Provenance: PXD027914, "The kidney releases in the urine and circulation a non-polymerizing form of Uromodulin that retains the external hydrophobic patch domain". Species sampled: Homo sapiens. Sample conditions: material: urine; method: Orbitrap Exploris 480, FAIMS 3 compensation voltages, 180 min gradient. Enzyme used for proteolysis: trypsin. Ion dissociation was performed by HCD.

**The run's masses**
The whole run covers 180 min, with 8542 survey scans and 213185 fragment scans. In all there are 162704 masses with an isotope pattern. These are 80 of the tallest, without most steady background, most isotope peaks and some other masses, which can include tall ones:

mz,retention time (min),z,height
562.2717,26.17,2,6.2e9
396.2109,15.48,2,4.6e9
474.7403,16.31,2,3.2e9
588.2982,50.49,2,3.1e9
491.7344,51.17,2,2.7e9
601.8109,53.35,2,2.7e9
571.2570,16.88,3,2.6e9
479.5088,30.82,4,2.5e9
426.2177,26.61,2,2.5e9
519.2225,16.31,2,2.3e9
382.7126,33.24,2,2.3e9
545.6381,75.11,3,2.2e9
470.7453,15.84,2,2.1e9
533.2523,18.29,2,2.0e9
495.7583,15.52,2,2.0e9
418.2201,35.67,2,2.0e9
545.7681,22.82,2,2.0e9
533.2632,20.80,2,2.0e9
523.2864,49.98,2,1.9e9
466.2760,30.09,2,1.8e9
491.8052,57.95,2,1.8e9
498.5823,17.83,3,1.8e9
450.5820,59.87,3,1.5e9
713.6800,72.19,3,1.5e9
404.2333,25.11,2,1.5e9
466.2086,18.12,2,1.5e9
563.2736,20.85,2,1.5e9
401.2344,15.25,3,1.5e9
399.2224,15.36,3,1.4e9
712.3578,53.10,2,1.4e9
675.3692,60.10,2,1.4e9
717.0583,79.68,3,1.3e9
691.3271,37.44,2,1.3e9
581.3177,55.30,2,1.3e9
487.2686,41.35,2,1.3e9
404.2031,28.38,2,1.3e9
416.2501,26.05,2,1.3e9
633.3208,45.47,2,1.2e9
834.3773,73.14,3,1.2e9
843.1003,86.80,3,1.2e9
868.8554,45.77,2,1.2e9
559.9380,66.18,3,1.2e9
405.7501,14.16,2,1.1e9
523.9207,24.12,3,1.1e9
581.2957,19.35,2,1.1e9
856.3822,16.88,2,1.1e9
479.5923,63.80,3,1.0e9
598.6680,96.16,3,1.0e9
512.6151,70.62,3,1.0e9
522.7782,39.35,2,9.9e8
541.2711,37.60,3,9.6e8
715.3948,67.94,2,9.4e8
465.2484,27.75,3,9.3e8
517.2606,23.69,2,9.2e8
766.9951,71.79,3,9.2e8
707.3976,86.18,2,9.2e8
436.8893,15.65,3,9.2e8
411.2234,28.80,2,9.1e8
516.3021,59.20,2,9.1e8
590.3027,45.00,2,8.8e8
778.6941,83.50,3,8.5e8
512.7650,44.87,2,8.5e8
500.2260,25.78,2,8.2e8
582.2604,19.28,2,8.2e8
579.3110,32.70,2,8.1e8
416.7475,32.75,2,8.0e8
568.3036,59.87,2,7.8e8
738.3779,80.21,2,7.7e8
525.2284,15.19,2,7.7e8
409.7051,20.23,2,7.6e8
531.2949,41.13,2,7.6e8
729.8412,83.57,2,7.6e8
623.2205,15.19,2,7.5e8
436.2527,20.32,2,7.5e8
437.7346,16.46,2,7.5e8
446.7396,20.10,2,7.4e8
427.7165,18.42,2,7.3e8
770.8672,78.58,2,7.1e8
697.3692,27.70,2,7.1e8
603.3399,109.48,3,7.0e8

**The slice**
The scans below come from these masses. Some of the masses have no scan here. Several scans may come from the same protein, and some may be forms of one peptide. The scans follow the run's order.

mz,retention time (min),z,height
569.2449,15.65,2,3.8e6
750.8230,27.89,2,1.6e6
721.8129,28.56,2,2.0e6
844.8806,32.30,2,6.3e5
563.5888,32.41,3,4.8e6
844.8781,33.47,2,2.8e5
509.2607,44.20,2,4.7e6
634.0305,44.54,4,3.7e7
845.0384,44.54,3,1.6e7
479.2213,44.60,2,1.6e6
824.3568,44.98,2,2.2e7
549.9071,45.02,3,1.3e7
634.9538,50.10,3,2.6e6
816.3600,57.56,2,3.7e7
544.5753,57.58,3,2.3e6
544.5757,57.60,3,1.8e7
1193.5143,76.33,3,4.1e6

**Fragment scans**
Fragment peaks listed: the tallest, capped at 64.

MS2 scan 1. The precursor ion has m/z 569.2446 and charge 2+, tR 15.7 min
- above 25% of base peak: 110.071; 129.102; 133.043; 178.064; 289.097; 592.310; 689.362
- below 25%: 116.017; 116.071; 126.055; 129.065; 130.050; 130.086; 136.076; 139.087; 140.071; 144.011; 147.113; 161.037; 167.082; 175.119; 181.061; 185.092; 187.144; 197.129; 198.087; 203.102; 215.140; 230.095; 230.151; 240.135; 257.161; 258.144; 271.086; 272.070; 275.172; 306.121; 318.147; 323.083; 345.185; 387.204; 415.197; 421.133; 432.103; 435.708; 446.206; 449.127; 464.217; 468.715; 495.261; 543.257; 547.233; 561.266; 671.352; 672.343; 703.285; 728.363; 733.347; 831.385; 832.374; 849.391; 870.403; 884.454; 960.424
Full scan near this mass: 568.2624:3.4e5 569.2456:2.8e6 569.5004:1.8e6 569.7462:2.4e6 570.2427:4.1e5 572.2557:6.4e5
Assignment: C(cam)QC(cam)PPGYQK
Confidence in the match: 0.99
Also possible: -
Source protein: EGF-containing fibulin-like extracellular matrix protein 1 (EFEMP1, Q12805)
Ion assignments: 147.113 is y1, 275.172 is y2, 495.261 is y4, 592.310 is y5, 689.362 is y6, 345.185 is y6++, 849.391 is y7, 289.097 is b2, 449.127 is b3, 129.102 is y1-H2O, 130.086 is y1-NH3, 257.161 is y2-H2O, 258.144 is y2-NH3, 960.424 is y8-NH3, 271.086 is b2-H2O, 272.070 is b2-NH3, 432.103 is b3-NH3, 133.043 is a1, 421.133 is a3, 318.147 is int(PGY), 415.197 is int(PPGY), 446.206 is int(PGYQ), 543.257 is int(PPGYQ), 136.076 is immonium Y

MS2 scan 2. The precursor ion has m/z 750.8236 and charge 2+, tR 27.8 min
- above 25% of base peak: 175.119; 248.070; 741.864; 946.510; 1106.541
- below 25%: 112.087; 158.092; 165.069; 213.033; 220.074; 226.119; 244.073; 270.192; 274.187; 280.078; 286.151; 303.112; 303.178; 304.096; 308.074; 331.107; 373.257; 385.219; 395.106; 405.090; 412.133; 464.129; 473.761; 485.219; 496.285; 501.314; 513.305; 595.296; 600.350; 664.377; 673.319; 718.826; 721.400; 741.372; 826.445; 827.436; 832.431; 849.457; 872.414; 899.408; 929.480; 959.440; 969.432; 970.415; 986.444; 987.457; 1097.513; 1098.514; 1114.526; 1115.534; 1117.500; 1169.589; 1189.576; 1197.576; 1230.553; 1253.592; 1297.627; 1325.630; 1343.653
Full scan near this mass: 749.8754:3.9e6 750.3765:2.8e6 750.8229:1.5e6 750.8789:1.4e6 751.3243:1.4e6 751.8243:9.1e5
Assignment: SC(cam)M(ox)C(cam)PQGYQVVR
Confidence in the match: 0.99
Also possible: -
Source protein: EGF-containing fibulin-like extracellular matrix protein 1 (EFEMP1, Q12805)
Ion assignments: 175.119 is y1, 274.187 is y2, 373.257 is y3, 501.314 is y4, 664.377 is y5, 721.400 is y6, 849.457 is y7, 946.510 is y8, 473.761 is y8++, 1106.541 is y9, 248.070 is b2, 395.106 is b3, 158.092 is y1-NH3, 832.431 is y7-NH3, 929.480 is y8-NH3, 1189.576 is y10-CH4SO, 331.107 is b3-CH4SO, 220.074 is a2, 718.826 is precursor-CH4SO++, 226.119 is int(PQ), 280.078 is int(C(cam)M(ox)-CO), 308.074 is int(C(cam)M(ox)), 112.087 is immonium R-NH3

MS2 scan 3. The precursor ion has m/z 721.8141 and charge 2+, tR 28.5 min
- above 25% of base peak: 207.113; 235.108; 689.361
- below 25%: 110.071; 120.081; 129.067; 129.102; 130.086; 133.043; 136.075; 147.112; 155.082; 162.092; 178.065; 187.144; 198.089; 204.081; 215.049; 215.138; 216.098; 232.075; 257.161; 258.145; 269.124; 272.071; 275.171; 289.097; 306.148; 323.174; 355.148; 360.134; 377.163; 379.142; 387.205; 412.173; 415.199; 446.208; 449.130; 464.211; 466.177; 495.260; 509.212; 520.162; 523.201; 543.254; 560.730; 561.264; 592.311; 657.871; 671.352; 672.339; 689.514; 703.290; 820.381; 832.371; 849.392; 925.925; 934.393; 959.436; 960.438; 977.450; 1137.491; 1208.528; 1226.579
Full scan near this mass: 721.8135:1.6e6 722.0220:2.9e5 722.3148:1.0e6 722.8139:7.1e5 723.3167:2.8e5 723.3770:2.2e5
Compared with scan 1, the neutral mass is about 305.14 Da heavier. Shared peaks include that scan's y1, y2, y4, y5, y6 and y7.
Assignment: SFAC(cam)QC(cam)PPGYQK
Confidence in the match: 0.99
Also possible: -
Source protein: EGF-containing fibulin-like extracellular matrix protein 1 (EFEMP1, Q12805)
Ion assignments: 147.112 is y1, 275.171 is y2, 495.260 is y4, 592.311 is y5, 689.361 is y6, 849.392 is y7, 977.450 is y8, 1137.491 is y9, 1208.528 is y10, 235.108 is b2, 306.148 is b3, 466.177 is b4, 129.102 is y1-H2O, 130.086 is y1-NH3, 257.161 is y2-H2O, 258.145 is y2-NH3, 672.339 is y6-NH3, 832.371 is y7-NH3, 960.438 is y8-NH3, 560.730 is y9-NH3++, 207.113 is a2, 155.082 is int(PG), 204.081 is int(AC(cam)-CO), 232.075 is int(AC(cam)), 289.097 is int(C(cam)Q), 360.134 is int(AC(cam)Q), 379.142 is int(FAC(cam)), 415.199 is int(PPGY), 446.208 is int(PGYQ), 449.130 is int(C(cam)QC(cam)), 520.162 is int(AC(cam)QC(cam)), 543.254 is int(PPGYQ), 120.081 is immonium F, 133.043 is immonium C(cam), 136.075 is immonium Y

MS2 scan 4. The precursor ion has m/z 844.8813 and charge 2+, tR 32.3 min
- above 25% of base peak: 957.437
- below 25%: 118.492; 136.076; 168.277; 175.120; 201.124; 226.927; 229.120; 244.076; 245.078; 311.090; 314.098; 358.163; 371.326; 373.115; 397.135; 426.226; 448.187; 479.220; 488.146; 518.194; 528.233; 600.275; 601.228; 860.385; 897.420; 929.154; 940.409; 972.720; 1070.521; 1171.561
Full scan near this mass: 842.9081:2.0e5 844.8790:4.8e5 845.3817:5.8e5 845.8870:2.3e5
Assignment: IDEC(cam)TIPPYC(cam)HQR
Confidence in the match: 0.99
Also possible: -
Source protein: EGF-containing fibulin-like extracellular matrix protein 1 (EFEMP1, Q12805)
Ion assignments: 175.120 is y1, 600.275 is y4, 860.385 is y6, 957.437 is y7, 479.220 is y7++, 1070.521 is y8, 1171.561 is y9, 229.120 is b2, 358.163 is b3, 518.194 is b4, 940.409 is y7-NH3, 601.228 is b5-H2O, 201.124 is a2, 245.078 is int(DE), 136.076 is immonium Y

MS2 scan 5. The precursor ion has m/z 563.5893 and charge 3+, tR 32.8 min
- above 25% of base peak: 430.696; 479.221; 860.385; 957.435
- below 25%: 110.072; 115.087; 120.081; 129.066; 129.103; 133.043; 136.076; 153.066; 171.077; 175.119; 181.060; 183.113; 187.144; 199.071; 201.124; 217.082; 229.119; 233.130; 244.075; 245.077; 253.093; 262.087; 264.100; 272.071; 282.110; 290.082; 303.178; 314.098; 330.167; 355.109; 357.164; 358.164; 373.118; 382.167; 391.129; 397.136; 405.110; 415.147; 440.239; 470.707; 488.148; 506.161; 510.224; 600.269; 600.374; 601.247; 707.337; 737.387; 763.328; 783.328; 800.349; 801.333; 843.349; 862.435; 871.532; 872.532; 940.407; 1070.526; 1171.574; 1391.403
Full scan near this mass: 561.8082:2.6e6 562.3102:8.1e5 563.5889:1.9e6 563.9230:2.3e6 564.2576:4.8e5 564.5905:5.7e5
The same neutral mass as scan 4, in a different charge state. The peaks in common include that scan's b3, y1, y4, y6, y7, y7++, y8 and y9.
Assignment: IDEC(cam)TIPPYC(cam)HQR
Confidence in the match: 0.99
Also possible: -
Source protein: EGF-containing fibulin-like extracellular matrix protein 1 (EFEMP1, Q12805)
Ion assignments: 175.119 is y1, 303.178 is y2, 440.239 is y3, 600.269 is y4, 763.328 is y5, 382.167 is y5++, 860.385 is y6, 430.696 is y6++, 957.435 is y7, 479.221 is y7++, 1070.526 is y8, 1171.574 is y9, 229.119 is b2, 358.164 is b3, 843.349 is y6-NH3, 940.407 is y7-NH3, 470.707 is y7-NH3++, 201.124 is a2, 330.167 is a3, 217.082 is int(DE-CO), 244.075 is int(C(cam)T-H2O), 245.077 is int(DE), 262.087 is int(C(cam)T), 272.071 is int(EC(cam)-H2O), 290.082 is int(EC(cam)), 373.118 is int(EC(cam)T-H2O), 391.129 is int(EC(cam)T), 405.110 is int(DEC(cam)), 783.328 is int(PPYC(cam)HQ), 110.072 is immonium H, 133.043 is immonium C(cam), 136.076 is immonium Y

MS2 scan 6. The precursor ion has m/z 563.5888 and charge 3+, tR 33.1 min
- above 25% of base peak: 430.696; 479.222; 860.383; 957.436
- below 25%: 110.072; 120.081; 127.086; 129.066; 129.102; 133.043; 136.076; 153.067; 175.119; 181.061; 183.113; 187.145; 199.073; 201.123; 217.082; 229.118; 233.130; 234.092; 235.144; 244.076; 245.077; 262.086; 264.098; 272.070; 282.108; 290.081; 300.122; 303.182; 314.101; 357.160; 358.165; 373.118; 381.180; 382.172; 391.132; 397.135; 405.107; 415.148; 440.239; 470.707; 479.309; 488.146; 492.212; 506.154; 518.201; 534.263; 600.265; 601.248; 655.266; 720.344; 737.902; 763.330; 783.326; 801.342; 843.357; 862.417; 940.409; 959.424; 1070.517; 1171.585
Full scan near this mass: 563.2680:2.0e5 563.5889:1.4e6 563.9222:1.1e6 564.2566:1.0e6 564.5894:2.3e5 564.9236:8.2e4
Same precursor as scan 5 and at about the same time. Recurring here: that scan's y5, y5++, y6, y6++, y7, y7++, y8 and y9.
Assignment: IDEC(cam)TIPPYC(cam)HQR
Confidence in the match: 0.99
Also possible: -
Source protein: EGF-containing fibulin-like extracellular matrix protein 1 (EFEMP1, Q12805)
Ion assignments: 175.119 is y1, 303.182 is y2, 440.239 is y3, 600.265 is y4, 763.330 is y5, 382.172 is y5++, 860.383 is y6, 430.696 is y6++, 957.436 is y7, 479.222 is y7++, 1070.517 is y8, 1171.585 is y9, 229.118 is b2, 358.165 is b3, 518.201 is b4, 843.357 is y6-NH3, 940.409 is y7-NH3, 470.707 is y7-NH3++, 201.123 is a2, 217.082 is int(DE-CO), 234.092 is int(C(cam)T-CO), 244.076 is int(C(cam)T-H2O), 245.077 is int(DE), 262.086 is int(C(cam)T), 272.070 is int(EC(cam)-H2O), 290.081 is int(EC(cam)), 373.118 is int(EC(cam)T-H2O), 391.132 is int(EC(cam)T), 405.107 is int(DEC(cam)), 506.154 is int(DEC(cam)T), 655.266 is int(PPYC(cam)H), 783.326 is int(PPYC(cam)HQ), 110.072 is immonium H, 133.043 is immonium C(cam), 136.076 is immonium Y

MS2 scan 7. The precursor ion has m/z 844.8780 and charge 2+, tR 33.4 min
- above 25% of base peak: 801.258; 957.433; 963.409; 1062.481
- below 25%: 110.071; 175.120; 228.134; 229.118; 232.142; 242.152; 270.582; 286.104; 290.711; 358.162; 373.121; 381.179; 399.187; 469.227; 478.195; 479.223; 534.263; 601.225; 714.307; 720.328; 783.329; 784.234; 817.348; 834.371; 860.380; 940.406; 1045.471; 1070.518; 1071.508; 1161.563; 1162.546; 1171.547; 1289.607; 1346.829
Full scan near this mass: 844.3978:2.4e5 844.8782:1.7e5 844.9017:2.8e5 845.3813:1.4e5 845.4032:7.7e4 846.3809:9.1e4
Same neutral mass as scan 6, at another charge and at about the same time. The peaks in common include that scan's b2, b3, y1, y6, y7, y7++ and y8.
Assignment: IDEC(cam)TIPPYC(cam)HQR
Confidence in the match: 0.99
Also possible: -
Source protein: EGF-containing fibulin-like extracellular matrix protein 1 (EFEMP1, Q12805)
Ion assignments: 175.120 is y1, 860.380 is y6, 957.433 is y7, 479.223 is y7++, 1070.518 is y8, 1171.547 is y9, 229.118 is b2, 358.162 is b3, 940.406 is y7-NH3, 601.225 is b5-H2O, 714.307 is b6-H2O, 110.071 is immonium H

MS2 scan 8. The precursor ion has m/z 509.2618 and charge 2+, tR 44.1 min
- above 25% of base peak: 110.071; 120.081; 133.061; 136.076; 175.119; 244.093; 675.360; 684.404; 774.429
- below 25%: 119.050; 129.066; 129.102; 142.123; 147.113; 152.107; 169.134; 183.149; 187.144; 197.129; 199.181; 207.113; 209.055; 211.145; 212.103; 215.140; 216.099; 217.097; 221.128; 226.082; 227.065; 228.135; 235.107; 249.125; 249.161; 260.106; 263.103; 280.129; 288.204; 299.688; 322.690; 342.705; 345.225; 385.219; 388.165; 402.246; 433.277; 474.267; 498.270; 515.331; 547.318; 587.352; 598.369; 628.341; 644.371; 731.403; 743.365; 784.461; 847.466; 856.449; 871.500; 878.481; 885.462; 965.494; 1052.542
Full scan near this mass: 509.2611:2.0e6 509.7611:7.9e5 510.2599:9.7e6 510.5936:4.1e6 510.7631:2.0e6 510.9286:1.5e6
Assignment: DQVC(cam)INLR
Confidence in the match: 0.99
Also possible: -
Source protein: EGF-containing fibulin-like extracellular matrix protein 1 (EFEMP1, Q12805)
Ion assignments: 175.119 is y1, 288.204 is y2, 402.246 is y3, 515.331 is y4, 675.360 is y5, 774.429 is y6, 244.093 is b2, 385.219 is y3-NH3, 885.462 is y7-NH3, 226.082 is b2-H2O, 227.065 is b2-NH3, 216.099 is a2, 388.165 is int(QVC(cam))

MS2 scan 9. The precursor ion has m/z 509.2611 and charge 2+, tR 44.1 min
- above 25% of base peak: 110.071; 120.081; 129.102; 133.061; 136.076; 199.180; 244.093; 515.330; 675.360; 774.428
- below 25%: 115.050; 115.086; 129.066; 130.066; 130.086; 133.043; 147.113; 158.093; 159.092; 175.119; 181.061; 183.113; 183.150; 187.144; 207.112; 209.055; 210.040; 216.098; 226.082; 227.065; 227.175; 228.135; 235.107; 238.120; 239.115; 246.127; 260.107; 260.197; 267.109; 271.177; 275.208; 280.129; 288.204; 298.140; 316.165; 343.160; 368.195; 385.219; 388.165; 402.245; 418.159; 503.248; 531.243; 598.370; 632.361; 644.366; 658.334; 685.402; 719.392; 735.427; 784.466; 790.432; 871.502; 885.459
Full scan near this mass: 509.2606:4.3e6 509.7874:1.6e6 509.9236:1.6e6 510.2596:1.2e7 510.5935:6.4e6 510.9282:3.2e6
Same precursor as scan 8 and at about the same time. The peaks in common include scan 8's b2, y1, y2, y3, y4, y5 and y6.
Assignment: DQVC(cam)INLR
Confidence in the match: 0.99
Also possible: -
Source protein: EGF-containing fibulin-like extracellular matrix protein 1 (EFEMP1, Q12805)
Ion assignments: 175.119 is y1, 288.204 is y2, 402.245 is y3, 515.330 is y4, 675.360 is y5, 774.428 is y6, 244.093 is b2, 343.160 is b3, 158.093 is y1-NH3, 271.177 is y2-NH3, 385.219 is y3-NH3, 658.334 is y5-NH3, 885.459 is y7-NH3, 226.082 is b2-H2O, 227.065 is b2-NH3, 216.098 is a2, 228.135 is int(QV), 260.107 is int(VC(cam)), 388.165 is int(QVC(cam)), 133.043 is immonium C(cam)

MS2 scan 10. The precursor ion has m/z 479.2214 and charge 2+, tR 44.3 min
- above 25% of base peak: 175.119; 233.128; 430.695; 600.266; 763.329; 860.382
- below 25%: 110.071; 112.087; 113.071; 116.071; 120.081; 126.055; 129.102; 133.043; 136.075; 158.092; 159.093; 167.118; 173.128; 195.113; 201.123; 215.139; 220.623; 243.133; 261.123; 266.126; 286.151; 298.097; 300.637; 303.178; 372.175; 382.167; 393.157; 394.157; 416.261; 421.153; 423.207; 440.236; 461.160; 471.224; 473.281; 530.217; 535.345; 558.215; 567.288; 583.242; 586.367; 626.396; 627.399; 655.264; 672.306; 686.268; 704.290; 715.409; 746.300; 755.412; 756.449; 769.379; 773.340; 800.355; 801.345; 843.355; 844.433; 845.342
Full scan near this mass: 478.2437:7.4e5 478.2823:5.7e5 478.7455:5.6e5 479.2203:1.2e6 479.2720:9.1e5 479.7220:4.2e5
Against scan 7, this peptide measures about 731.31 Da lighter. The peaks in common include that scan's y1 and y6. Shifted by that mass: that scan's y9 to 440.236 (y3 here).
Assignment: PPYC(cam)HQR
Confidence in the match: 0.99
Also possible: -
Source protein: EGF-containing fibulin-like extracellular matrix protein 1 (EFEMP1, Q12805)
Ion assignments: 175.119 is y1, 303.178 is y2, 440.236 is y3, 600.266 is y4, 300.637 is y4++, 763.329 is y5, 382.167 is y5++, 860.382 is y6, 430.695 is y6++, 195.113 is b2, 655.264 is b5, 158.092 is y1-NH3, 286.151 is y2-NH3, 423.207 is y3-NH3, 583.242 is y4-NH3, 746.300 is y5-NH3, 843.355 is y6-NH3, 167.118 is a2, 233.128 is int(PY-CO), 261.123 is int(PY), 266.126 is int(HQ), 298.097 is int(C(cam)H), 421.153 is int(PYC(cam)), 461.160 is int(YC(cam)H), 558.215 is int(PYC(cam)H), 686.268 is int(PYC(cam)HQ), 110.071 is immonium H, 112.087 is immonium R-NH3, 133.043 is immonium C(cam), 136.075 is immonium Y

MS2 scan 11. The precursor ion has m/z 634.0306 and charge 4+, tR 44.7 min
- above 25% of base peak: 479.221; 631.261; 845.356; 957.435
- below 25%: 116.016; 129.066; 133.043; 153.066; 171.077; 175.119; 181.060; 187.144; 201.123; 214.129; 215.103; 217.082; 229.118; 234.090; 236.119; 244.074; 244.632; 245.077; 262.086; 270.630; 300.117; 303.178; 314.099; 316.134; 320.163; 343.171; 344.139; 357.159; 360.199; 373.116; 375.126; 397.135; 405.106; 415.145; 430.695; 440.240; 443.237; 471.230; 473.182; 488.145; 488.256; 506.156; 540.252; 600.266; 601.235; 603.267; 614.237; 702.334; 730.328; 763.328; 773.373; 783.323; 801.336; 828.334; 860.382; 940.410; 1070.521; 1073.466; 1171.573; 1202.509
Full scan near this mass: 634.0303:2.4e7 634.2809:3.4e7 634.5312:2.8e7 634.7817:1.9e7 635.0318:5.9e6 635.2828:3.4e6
Relative to scan 4, the neutral mass is about 844.35 Da heavier. The peaks in common include that scan's y1, y4, y6, y7, y7++, y8 and y9. Moved by the same mass: that scan's b2 to 1073.466 (b9 here), b3 to 1202.509 (b10 here).
Assignment: RGEQC(cam)VDIDEC(cam)TIPPYC(cam)HQR
Confidence in the match: 0.99
Also possible: -
Source protein: EGF-containing fibulin-like extracellular matrix protein 1 (EFEMP1, Q12805)
Ion assignments: 175.119 is y1, 303.178 is y2, 440.240 is y3, 600.266 is y4, 763.328 is y5, 860.382 is y6, 430.695 is y6++, 957.435 is y7, 479.221 is y7++, 1070.521 is y8, 1171.573 is y9, 214.129 is b2, 343.171 is b3, 471.230 is b4, 236.119 is b4++, 631.261 is b5, 316.134 is b5++, 730.328 is b6, 845.356 is b7, 1073.466 is b9, 1202.509 is b10, 940.410 is y7-NH3, 614.237 is b5-NH3, 828.334 is b7-NH3, 443.237 is a4, 603.267 is a5, 702.334 is a6, 201.123 is int(DI-CO), 215.103 is int(VD), 217.082 is int(DE-CO), 229.118 is int(DI), 234.090 is int(C(cam)T-CO), 244.074 is int(C(cam)T-H2O), 245.077 is int(DE), 262.086 is int(C(cam)T), 405.106 is int(DEC(cam)), 506.156 is int(DEC(cam)T), 783.323 is int(PPYC(cam)HQ), 133.043 is immonium C(cam)

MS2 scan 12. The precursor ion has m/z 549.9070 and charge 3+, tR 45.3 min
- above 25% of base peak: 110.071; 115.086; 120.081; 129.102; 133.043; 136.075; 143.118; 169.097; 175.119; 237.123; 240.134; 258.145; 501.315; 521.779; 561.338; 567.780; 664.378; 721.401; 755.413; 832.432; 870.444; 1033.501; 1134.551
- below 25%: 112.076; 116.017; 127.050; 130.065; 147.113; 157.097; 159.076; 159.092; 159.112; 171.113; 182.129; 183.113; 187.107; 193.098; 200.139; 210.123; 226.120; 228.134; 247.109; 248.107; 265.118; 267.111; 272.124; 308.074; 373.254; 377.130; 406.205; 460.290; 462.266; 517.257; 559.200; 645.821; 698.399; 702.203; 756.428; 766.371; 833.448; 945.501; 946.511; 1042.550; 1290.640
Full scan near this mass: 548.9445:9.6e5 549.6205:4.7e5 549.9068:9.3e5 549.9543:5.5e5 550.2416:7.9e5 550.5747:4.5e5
Relative to scan 2, the neutral mass is about 147.07 Da heavier. Shared peaks include scan 2's y1, y3, y4, y5, y6 and y8.
Assignment: FSC(cam)M(ox)C(cam)PQGYQVVR
Confidence in the match: 0.99
Also possible: -
Source protein: EGF-containing fibulin-like extracellular matrix protein 1 (EFEMP1, Q12805)
Ion assignments: 175.119 is y1, 373.254 is y3, 501.315 is y4, 664.378 is y5, 721.401 is y6, 946.511 is y8, 702.203 is b5, 832.432 is y7-NH3, 377.130 is b3-H2O, 120.081 is immonium F, 133.043 is immonium C(cam), 136.075 is immonium Y

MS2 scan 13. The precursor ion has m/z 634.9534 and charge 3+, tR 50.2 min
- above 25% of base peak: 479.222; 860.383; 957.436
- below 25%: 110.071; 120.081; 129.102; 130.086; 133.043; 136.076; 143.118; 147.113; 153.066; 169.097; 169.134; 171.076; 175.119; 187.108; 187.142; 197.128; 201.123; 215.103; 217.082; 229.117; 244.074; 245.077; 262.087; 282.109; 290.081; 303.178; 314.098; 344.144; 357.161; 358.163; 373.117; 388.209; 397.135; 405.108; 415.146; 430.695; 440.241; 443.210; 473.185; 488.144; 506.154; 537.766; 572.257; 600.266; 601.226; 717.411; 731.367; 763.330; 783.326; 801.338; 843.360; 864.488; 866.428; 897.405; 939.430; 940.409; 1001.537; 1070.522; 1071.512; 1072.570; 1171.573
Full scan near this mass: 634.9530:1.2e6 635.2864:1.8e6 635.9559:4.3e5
Compared with scan 4, the neutral mass is about 214.09 Da heavier. The peaks in common include that scan's y1, y4, y6, y7, y7++, y8 and y9. Moved by the same mass: scan 4's b2 to 443.210 (b4 here), b3 to 572.257 (b5 here).
Assignment: VDIDEC(cam)TIPPYC(cam)HQR
Confidence in the match: 0.99
Also possible: -
Source protein: EGF-containing fibulin-like extracellular matrix protein 1 (EFEMP1, Q12805)
Ion assignments: 175.119 is y1, 303.178 is y2, 440.241 is y3, 600.266 is y4, 763.330 is y5, 860.383 is y6, 430.695 is y6++, 957.436 is y7, 479.222 is y7++, 1070.522 is y8, 1171.573 is y9, 215.103 is b2, 443.210 is b4, 572.257 is b5, 843.360 is y6-NH3, 940.409 is y7-NH3, 187.108 is a2, 201.123 is int(DI-CO), 217.082 is int(DE-CO), 229.117 is int(DI), 244.074 is int(C(cam)T-H2O), 245.077 is int(DE), 262.087 is int(C(cam)T), 290.081 is int(EC(cam)), 344.144 is int(DID), 358.163 is int(IDE), 405.108 is int(DEC(cam)), 473.185 is int(DIDE), 506.154 is int(DEC(cam)T), 783.326 is int(PPYC(cam)HQ), 110.071 is immonium H, 133.043 is immonium C(cam), 136.076 is immonium Y

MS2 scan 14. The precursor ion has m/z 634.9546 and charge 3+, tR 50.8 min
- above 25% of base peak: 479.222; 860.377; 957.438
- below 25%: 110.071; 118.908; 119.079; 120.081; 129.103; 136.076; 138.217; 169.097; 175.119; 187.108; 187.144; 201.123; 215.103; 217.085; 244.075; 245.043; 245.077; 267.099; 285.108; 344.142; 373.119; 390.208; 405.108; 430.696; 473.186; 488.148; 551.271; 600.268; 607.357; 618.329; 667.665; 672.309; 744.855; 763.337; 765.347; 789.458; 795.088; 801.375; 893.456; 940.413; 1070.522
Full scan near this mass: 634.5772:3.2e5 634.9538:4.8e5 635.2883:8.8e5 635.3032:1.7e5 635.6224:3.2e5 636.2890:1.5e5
The same precursor as scan 13. Recurring here: scan 13's y1, y4, y5, y6, y6++, y7, y7++ and y8.
Assignment: VDIDEC(cam)TIPPYC(cam)HQR
Confidence in the match: 0.99
Also possible: -
Source protein: EGF-containing fibulin-like extracellular matrix protein 1 (EFEMP1, Q12805)
Ion assignments: 175.119 is y1, 600.268 is y4, 763.337 is y5, 860.377 is y6, 430.696 is y6++, 957.438 is y7, 479.222 is y7++, 1070.522 is y8, 215.103 is b2, 940.413 is y7-NH3, 187.108 is a2, 245.077 is int(DE), 405.108 is int(DEC(cam)), 473.186 is int(DIDE), 110.071 is immonium H, 136.076 is immonium Y

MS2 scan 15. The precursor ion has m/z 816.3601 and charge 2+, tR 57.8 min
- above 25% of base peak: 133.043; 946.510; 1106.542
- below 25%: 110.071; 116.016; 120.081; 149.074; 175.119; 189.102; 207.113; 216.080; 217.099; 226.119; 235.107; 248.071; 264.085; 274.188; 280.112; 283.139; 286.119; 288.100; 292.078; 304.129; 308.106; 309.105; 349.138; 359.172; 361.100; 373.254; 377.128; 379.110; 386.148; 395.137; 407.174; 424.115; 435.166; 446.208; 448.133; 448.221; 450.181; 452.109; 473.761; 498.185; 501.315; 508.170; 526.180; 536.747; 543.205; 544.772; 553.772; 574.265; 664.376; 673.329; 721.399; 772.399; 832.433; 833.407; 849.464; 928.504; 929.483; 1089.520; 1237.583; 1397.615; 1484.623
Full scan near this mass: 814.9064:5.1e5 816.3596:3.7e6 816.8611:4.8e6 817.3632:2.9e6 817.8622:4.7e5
Relative to scan 12, this peptide measures about 15.99 Da lighter. The peaks in common include scan 12's y1, y3, y4, y5, y6 and y8.
Assignment: FSC(cam)MC(cam)PQGYQVVR
Confidence in the match: 0.99
Also possible: -
Source protein: EGF-containing fibulin-like extracellular matrix protein 1 (EFEMP1, Q12805)
Ion assignments: 175.119 is y1, 274.188 is y2, 373.254 is y3, 501.315 is y4, 664.376 is y5, 721.399 is y6, 849.464 is y7, 946.510 is y8, 473.761 is y8++, 1106.542 is y9, 553.772 is y9++, 1237.583 is y10, 1397.615 is y11, 235.107 is b2, 395.137 is b3, 526.180 is b4, 832.433 is y7-NH3, 929.483 is y8-NH3, 1089.520 is y9-NH3, 217.099 is b2-H2O, 377.128 is b3-H2O, 508.170 is b4-H2O, 207.113 is a2, 498.185 is a4, 226.119 is int(PQ), 248.071 is int(SC(cam)), 264.085 is int(C(cam)M-CO), 283.139 is int(PQG), 292.078 is int(C(cam)M), 361.100 is int(SC(cam)M-H2O), 379.110 is int(SC(cam)M), 386.148 is int(C(cam)PQ), 448.221 is int(GYQV), 452.109 is int(C(cam)MC(cam)), 574.265 is int(PQGYQ), 673.329 is int(PQGYQV), 120.081 is immonium F, 133.043 is immonium C(cam)

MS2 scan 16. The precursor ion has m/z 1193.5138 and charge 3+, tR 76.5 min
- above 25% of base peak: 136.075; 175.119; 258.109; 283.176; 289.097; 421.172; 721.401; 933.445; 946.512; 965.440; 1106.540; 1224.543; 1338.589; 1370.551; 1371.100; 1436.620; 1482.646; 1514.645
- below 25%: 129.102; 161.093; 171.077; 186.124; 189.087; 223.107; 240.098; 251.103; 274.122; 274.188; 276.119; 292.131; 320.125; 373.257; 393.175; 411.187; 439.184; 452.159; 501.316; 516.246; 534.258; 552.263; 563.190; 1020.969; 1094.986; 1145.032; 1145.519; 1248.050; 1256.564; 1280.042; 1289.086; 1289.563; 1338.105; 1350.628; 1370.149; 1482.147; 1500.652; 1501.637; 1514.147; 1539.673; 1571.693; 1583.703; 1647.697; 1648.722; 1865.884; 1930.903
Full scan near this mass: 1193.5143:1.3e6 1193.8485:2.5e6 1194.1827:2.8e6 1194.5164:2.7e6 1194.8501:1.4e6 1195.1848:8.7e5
Assignment: not identified

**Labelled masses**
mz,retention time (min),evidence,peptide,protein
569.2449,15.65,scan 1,C(cam)QC(cam)PPGYQK,EFEMP1
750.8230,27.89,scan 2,SC(cam)M(ox)C(cam)PQGYQVVR,EFEMP1
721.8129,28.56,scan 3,SFAC(cam)QC(cam)PPGYQK,EFEMP1
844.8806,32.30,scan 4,IDEC(cam)TIPPYC(cam)HQR,EFEMP1
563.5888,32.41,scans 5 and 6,IDEC(cam)TIPPYC(cam)HQR,EFEMP1
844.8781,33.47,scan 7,IDEC(cam)TIPPYC(cam)HQR,EFEMP1
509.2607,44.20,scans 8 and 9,DQVC(cam)INLR,EFEMP1
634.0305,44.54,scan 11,RGEQC(cam)VDIDEC(cam)TIPPYC(cam)HQR,EFEMP1
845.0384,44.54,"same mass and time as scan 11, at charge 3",RGEQC(cam)VDIDEC(cam)TIPPYC(cam)HQR,EFEMP1
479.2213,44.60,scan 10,PPYC(cam)HQR,EFEMP1
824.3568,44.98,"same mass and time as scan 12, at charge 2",FSC(cam)M(ox)C(cam)PQGYQVVR,EFEMP1
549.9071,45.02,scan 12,FSC(cam)M(ox)C(cam)PQGYQVVR,EFEMP1
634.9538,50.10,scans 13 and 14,VDIDEC(cam)TIPPYC(cam)HQR,EFEMP1
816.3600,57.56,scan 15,FSC(cam)MC(cam)PQGYQVVR,EFEMP1
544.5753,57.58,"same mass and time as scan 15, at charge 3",FSC(cam)MC(cam)PQGYQVVR,EFEMP1
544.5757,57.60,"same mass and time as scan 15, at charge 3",FSC(cam)MC(cam)PQGYQVVR,EFEMP1
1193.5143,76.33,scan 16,unlabelled,-

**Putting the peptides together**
- Scans 1, 2, 3, 4, 5, 6, 7, 8, 9, 10, 11, 12, 13, 14 and 15: 9 peptides of EGF-containing fibulin-like extracellular matrix protein 1 (EFEMP1, Q12805). These scans cover residues 187-194, 196-227 and 316-328 of its 493 residues.